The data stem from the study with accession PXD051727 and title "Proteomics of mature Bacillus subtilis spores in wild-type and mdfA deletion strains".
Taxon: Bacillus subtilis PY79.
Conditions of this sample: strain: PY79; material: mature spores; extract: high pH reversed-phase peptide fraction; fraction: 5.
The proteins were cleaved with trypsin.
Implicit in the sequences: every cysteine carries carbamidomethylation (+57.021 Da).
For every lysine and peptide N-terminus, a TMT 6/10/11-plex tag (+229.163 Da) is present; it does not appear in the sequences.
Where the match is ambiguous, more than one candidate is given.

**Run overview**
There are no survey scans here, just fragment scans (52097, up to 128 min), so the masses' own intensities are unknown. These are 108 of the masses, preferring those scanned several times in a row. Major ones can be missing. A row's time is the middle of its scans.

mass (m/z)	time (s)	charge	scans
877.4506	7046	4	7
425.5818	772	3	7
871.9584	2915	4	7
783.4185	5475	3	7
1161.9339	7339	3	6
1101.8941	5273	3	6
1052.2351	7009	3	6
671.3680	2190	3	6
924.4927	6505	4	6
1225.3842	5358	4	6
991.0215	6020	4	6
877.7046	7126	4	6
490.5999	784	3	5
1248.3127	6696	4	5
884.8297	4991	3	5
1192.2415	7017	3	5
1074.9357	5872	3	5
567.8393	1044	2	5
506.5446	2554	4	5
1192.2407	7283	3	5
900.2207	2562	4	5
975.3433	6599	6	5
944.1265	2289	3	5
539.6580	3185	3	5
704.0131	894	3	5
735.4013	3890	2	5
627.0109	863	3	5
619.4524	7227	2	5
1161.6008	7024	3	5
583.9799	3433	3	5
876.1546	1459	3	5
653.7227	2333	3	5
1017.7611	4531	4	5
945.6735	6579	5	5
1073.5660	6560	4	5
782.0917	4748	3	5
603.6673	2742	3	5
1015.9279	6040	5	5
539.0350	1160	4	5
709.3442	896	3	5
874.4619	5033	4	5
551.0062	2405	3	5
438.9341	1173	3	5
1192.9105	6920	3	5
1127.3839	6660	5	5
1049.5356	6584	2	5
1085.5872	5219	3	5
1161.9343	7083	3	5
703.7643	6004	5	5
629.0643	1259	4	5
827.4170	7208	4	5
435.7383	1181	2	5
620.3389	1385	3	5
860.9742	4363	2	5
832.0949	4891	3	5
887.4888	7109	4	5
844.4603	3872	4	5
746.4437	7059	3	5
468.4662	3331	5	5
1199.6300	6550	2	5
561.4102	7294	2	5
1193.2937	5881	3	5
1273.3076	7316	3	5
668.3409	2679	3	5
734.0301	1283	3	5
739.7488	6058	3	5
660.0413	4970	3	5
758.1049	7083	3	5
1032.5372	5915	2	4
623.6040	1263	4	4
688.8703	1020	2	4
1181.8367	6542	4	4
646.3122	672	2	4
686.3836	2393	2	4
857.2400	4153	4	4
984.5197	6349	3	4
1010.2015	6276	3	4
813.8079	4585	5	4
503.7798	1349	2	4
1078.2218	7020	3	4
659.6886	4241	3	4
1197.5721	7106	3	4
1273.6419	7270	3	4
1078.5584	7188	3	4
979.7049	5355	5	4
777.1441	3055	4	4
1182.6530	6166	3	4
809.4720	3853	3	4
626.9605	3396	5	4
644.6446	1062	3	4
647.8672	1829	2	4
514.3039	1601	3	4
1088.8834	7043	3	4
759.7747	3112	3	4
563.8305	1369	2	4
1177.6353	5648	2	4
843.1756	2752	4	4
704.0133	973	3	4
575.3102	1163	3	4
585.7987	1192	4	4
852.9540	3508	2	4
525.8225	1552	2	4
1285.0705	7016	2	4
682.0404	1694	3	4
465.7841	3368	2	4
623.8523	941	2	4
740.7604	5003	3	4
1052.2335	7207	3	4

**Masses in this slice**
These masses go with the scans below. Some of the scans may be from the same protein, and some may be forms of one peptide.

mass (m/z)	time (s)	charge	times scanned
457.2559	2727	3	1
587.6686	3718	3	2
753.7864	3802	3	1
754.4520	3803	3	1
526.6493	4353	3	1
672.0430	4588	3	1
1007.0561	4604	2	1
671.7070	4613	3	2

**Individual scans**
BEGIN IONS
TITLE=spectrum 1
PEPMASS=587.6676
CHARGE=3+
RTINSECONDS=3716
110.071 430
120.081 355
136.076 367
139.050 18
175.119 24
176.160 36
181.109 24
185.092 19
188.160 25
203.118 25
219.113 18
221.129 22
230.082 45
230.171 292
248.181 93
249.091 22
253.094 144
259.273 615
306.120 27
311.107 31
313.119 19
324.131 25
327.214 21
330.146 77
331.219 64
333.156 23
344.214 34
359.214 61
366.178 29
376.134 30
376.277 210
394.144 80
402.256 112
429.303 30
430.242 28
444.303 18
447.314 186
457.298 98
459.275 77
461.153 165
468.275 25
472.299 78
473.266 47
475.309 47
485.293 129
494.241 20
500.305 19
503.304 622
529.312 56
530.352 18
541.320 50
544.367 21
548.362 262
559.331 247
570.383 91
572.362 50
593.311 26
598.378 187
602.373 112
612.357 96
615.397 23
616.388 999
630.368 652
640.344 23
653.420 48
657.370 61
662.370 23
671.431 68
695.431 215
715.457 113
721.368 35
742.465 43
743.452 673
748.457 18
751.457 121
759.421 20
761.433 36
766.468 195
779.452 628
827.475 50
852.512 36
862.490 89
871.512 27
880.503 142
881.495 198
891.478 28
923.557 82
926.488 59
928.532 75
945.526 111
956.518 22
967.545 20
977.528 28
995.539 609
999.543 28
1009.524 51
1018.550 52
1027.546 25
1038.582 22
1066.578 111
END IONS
Assigned peaks:
- 743.452: b5+
- 630.368: b4+
- 995.539: b7+
- 110.071: H immonium
- 120.081: F immonium
- 230.171: tag ion
- 548.362: y3+
- 559.331: b3+
- 695.431: y4+
- 376.277: y1+
- 881.495: y6+
- 766.468: y5+
- 447.314: y2+
- 253.094: internal HD
- 880.503: b6+
- 715.457: a5+
- 602.373: a4+
- 1066.578: b8+
- 612.357: b4-H2O+
- 472.299: b2+
- 331.219: a1+
- 359.214: b1+
- 1018.550: y7+
- 541.320: b3-H2O+
- 852.512: a6+
- 429.303: y2-H2O+
- 366.178: internal LHD
- 977.528: b7-H2O+
- 324.131: internal HDA
- 1038.582: a8+
- 967.545: a7+
- 219.113: internal AF
- 530.352: y3-H2O+
- 444.303: a2+
- 748.457: y5-H2O+
Candidate: ELSALHDAFTAK
Assignment confidence: 99%

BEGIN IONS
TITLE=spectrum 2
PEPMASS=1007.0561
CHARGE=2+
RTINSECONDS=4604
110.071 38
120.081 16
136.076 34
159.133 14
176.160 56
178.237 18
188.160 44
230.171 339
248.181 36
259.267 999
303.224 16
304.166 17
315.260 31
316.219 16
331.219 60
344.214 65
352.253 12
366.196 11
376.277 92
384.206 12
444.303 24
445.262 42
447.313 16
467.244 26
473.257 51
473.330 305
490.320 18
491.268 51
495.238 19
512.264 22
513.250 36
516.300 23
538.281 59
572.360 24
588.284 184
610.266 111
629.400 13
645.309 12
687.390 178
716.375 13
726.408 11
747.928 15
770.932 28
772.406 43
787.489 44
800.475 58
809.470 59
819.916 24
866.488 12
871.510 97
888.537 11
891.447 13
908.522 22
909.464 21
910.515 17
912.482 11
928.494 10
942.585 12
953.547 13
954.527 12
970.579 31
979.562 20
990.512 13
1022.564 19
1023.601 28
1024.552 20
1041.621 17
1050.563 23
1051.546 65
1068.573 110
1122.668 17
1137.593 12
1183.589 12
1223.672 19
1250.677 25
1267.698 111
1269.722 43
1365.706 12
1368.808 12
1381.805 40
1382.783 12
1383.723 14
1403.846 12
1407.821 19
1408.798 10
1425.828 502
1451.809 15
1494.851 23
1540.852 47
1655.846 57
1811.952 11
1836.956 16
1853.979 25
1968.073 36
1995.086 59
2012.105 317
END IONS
Assigned peaks:
- 230.171: tag ion
- 2012.105: precursor+
- 473.330: y2+
- 687.390: b4+
- 871.510: b6+
- 376.277: y1+
- 331.219: b1+
- 800.475: b5+
- 136.076: Y immonium
- 970.579: b7+
- 1023.601: b8-H2O+
- 444.303: b2+
- 572.360: b3+
- 1041.621: b8+
- 303.224: a1+
- 953.547: b7-NH3+
- 942.585: a7+
Candidate: TLQDIAVAYGYDPK at M+1
Assignment confidence: 99%

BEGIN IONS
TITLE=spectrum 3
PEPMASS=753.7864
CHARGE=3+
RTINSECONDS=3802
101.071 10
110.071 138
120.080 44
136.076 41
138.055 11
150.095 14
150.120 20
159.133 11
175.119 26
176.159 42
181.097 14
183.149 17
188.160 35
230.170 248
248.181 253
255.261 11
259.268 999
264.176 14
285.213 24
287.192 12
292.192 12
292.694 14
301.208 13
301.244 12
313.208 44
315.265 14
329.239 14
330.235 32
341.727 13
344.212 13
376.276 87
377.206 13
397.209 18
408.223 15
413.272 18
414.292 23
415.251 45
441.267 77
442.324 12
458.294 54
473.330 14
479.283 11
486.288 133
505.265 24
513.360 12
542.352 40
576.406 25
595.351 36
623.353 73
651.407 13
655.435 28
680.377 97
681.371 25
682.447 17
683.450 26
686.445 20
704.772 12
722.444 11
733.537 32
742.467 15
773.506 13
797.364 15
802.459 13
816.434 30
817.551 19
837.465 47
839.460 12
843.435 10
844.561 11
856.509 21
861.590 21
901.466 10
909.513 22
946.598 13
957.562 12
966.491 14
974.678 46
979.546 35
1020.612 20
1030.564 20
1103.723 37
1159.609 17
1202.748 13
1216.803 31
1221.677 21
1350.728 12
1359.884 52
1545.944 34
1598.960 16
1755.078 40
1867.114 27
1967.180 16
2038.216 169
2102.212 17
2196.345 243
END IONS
Assigned peaks:
- 230.170: tag ion
- 376.276: y1+
- 441.267: b2-CH4SO+
- 837.465: b6-CH4SO+
- 974.678: y4+
- 1755.078: y12+
- 1103.723: y5+
- 979.546: b8-CH4SO+
- 733.537: y2+
- 1216.803: y6+
- 505.265: b2+
- 861.590: y3+
- 1221.677: b10-CH4SO+
- 377.206: b1+
- 651.407: b4-CH4SO+
- 844.561: y3-NH3+
- 722.444: b5-CH4SO+
- 901.466: b6+
- 101.071: Q immonium
Candidate: M[Oxidation]QPLADAAIELQKK
Assignment confidence: 90%

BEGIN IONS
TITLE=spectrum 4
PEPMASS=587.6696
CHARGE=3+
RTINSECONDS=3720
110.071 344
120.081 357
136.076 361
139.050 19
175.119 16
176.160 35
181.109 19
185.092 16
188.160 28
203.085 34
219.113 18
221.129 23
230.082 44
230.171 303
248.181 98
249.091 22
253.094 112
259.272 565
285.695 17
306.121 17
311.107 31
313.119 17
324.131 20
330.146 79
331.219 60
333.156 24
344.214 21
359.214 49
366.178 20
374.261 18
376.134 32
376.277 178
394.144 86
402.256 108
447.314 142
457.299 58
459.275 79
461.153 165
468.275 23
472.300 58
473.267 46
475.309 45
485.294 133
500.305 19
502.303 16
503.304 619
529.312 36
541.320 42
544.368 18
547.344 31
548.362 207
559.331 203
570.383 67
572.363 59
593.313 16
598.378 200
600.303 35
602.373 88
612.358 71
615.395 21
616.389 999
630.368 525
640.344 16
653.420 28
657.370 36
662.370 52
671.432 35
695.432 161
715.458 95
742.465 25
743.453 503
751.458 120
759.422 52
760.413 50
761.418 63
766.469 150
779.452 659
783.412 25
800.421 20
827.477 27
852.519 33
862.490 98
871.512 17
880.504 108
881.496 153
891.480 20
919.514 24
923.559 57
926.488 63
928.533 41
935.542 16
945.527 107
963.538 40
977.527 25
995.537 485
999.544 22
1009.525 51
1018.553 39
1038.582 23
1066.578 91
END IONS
Same precursor as scan 1 and at about the same time. The peaks in common include that scan's b8+, y1+, y2+, y3+, y4+, y5+, y6+ and y7+.
Assigned peaks:
- 630.368: b4+
- 743.453: b5+
- 995.537: b7+
- 120.081: F immonium
- 110.071: H immonium
- 230.171: tag ion
- 548.362: y3+
- 559.331: b3+
- 376.277: y1+
- 695.432: y4+
- 881.496: y6+
- 766.469: y5+
- 447.314: y2+
- 880.504: b6+
- 715.458: a5+
- 1066.578: b8+
- 602.373: a4+
- 612.358: b4-H2O+
- 331.219: a1+
- 472.300: b2+
- 359.214: b1+
- 541.320: b3-H2O+
- 1018.553: y7+
- 852.519: a6+
- 977.527: b7-H2O+
- 1038.582: a8+
- 324.131: internal HDA
- 366.178: internal LHD
Candidate: ELSALHDAFTAK
Assignment confidence: 99%

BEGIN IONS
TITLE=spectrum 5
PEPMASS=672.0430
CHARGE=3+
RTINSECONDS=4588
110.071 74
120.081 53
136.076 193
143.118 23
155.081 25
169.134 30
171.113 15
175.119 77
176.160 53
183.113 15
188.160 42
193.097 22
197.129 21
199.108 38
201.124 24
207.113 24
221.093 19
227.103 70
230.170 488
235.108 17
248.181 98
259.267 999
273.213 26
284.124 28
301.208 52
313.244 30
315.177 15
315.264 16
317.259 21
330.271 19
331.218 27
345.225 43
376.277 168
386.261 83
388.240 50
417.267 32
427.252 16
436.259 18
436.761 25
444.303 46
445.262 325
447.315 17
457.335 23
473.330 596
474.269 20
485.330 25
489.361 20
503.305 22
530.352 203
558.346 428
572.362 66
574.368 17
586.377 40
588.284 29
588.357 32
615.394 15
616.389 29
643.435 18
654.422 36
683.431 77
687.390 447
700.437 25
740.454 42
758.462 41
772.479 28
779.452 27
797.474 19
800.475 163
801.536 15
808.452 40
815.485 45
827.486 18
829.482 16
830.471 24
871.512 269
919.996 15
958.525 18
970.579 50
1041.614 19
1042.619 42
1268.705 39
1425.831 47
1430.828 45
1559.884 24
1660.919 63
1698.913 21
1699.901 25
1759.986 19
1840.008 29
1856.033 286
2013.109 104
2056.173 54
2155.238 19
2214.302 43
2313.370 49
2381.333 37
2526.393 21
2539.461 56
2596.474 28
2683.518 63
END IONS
Assigned peaks:
- 473.330: y2+
- 230.170: tag ion
- 687.390: b4+
- 871.512: b6+
- 136.076: Y immonium
- 376.277: y1+
- 800.475: b5+
- 572.362: b3+
- 970.579: b7+
- 444.303: b2+
- 1042.619: b8+ M+1
- 588.357: y3+
- 772.479: a5+
- 331.218: b1+
- 1041.614: b8+
Candidate: TLQDIAVAYGYDPK at M+2
Assignment confidence: 99%

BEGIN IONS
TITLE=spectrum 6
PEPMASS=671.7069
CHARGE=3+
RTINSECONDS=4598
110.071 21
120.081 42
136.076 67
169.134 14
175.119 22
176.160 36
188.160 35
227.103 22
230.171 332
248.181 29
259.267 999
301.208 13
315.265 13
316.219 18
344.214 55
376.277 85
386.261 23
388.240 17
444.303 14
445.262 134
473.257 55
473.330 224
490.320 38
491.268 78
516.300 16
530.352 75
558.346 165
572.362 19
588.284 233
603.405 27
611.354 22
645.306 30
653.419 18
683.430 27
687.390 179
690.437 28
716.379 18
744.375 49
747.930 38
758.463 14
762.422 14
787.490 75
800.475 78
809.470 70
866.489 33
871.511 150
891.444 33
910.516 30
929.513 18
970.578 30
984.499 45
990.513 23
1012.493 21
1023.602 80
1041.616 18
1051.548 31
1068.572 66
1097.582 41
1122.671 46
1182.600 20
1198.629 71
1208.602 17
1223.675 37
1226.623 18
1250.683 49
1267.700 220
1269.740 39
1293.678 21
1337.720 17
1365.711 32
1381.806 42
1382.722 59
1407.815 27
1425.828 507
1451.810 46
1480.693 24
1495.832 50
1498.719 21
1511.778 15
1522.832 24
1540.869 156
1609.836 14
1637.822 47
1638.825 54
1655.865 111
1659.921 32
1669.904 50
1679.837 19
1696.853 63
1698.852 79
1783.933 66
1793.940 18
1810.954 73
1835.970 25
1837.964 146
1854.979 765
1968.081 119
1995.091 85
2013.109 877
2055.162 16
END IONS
Assigned peaks:
- 230.171: tag ion
- 473.330: y2+
- 687.390: b4+
- 871.511: b6+
- 376.277: y1+
- 1023.602: b8-H2O+
- 800.475: b5+
- 136.076: Y immonium
- 970.578: b7+
- 572.362: b3+
- 1041.616: b8+
- 444.303: b2+
Candidate: TLQDIAVAYGYDPK at M+1
Assignment confidence: 90%

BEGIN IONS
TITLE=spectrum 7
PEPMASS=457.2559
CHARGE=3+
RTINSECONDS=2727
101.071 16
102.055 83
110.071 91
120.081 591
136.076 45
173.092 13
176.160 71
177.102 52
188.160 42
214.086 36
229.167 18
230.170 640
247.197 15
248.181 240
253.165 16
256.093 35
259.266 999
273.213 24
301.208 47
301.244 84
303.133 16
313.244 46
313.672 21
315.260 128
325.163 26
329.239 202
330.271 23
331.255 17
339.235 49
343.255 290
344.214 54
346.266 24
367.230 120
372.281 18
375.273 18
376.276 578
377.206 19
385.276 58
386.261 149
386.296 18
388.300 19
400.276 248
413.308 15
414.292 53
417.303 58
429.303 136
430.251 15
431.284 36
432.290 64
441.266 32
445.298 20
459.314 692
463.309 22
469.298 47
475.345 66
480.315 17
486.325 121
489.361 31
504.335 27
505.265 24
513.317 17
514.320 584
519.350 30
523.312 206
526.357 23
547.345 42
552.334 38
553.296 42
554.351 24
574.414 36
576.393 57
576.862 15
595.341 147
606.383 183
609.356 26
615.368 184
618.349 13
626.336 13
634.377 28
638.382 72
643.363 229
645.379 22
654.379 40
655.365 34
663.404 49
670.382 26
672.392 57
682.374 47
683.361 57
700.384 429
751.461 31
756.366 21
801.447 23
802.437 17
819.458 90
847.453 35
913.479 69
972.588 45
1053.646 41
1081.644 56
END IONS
Assigned peaks:
- 459.314: y2-CH4SO+
- 230.170: tag ion
- 120.081: F immonium
- 514.320: b3+
- 376.276: y1+
- 700.384: b5+
- 343.255: b1+
- 400.276: b2+
- 643.363: b4+
- 523.312: y2+
- 615.368: a4+
- 606.383: y3-CH4SO+
- 315.260: a1+
- 486.325: a3+
- 819.458: a6+
- 102.055: E immonium
- 683.361: b5-NH3+
- 672.392: a5+
- 663.404: y4-CH4SO+
- 682.374: b5-H2O+
- 847.453: b6+
- 670.382: y3+
- 372.281: a2+
- 626.336: b4-NH3+
Candidate: LGNEGFM[Oxidation]K
Assignment confidence: 99%

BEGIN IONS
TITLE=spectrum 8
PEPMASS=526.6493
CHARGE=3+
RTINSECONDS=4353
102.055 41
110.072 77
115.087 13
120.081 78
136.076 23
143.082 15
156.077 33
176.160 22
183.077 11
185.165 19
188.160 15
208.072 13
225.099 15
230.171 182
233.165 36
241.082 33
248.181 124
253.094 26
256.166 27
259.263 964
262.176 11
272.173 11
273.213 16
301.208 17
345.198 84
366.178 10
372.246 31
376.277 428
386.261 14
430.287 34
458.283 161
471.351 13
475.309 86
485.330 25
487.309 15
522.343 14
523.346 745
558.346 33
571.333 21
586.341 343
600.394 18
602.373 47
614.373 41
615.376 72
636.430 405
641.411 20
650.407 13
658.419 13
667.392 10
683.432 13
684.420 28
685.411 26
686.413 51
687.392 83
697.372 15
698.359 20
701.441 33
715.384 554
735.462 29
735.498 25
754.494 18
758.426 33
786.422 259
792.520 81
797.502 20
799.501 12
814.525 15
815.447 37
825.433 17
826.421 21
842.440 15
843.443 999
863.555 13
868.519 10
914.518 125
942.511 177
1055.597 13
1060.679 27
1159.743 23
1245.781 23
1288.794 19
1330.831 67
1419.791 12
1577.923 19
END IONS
Assigned peaks:
- 843.443: b6+
- 523.346: y2+
- 715.384: b4+
- 376.277: y1+
- 636.430: y3+
- 586.341: b3+
- 786.422: b5+
- 230.171: tag ion
- 942.511: b7+
- 458.283: b2+
- 914.518: a7+
- 345.198: b1+
- 687.392: a4+
- 792.520: y5+
- 120.081: F immonium
- 102.055: E immonium
- 815.447: a6+
- 430.287: a2+
- 758.426: a5+
- 558.346: a3+
- 735.498: y4+
- 826.421: b6-NH3+
- 698.359: b4-NH3+
- 825.433: b6-H2O+
- 697.372: b4-H2O+
- 1055.597: b8+
- 863.555: y6+
- 262.176: y2++
Candidate: DLQEAGVLFK
Assignment confidence: 99%

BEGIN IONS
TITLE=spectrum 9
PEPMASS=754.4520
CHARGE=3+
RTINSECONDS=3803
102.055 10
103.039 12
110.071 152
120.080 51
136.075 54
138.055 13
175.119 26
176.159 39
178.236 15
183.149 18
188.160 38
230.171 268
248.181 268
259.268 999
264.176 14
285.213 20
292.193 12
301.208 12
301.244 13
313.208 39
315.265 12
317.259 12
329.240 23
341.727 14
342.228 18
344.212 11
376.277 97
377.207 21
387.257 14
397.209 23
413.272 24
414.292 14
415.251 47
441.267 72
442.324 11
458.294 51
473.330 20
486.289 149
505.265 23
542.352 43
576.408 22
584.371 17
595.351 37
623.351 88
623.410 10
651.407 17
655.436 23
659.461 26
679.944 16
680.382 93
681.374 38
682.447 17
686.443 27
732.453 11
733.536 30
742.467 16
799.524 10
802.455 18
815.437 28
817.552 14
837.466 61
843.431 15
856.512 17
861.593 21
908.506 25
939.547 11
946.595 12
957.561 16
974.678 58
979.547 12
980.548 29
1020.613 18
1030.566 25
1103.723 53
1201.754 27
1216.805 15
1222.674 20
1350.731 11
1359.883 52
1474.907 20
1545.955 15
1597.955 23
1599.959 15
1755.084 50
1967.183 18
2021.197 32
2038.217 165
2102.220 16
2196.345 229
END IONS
Assigned peaks:
- 230.171: tag ion
- 376.277: y1+
- 441.267: b2-CH4SO+
- 837.466: b6-CH4SO+
- 974.678: y4+
- 1103.723: y5+
- 1755.084: y12+
- 733.536: y2+
- 980.548: b8-CH4SO+ M+1
- 908.506: b7-CH4SO+
- 505.265: b2+
- 861.593: y3+
- 377.207: b1+
- 651.407: b4-CH4SO+
- 679.944: y8++
- 1216.805: y6+
- 979.547: b8-CH4SO+
- 732.453: precursor-CH4SO+++
- 102.055: E immonium
Candidate: M[Oxidation]QPLADAAIELQKK at M+2
Assignment confidence: 90%

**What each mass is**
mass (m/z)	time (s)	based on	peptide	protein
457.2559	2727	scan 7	LGNEGFM[Oxidation]K	valS
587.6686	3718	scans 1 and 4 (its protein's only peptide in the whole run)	ELSALHDAFTAK	ylaN (rests on one peptide)
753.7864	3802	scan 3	M[Oxidation]QPLADAAIELQKK	valS
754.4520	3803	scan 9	M[Oxidation]QPLADAAIELQKK at M+2	valS
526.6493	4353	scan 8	DLQEAGVLFK	valS
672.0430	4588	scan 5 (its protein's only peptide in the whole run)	TLQDIAVAYGYDPK at M+2	ydbA (rests on one peptide)
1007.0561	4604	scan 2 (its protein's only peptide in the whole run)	TLQDIAVAYGYDPK at M+1	ydbA (rests on one peptide)
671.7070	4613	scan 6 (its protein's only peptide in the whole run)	TLQDIAVAYGYDPK at M+1	ydbA (rests on one peptide)

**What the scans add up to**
- Scans 3, 7, 8 and 9: 3 peptides of Valine--tRNA ligase (valS, Q05873). These scans cover residues 329-338, 368-381 and 840-847 of its 880 residues.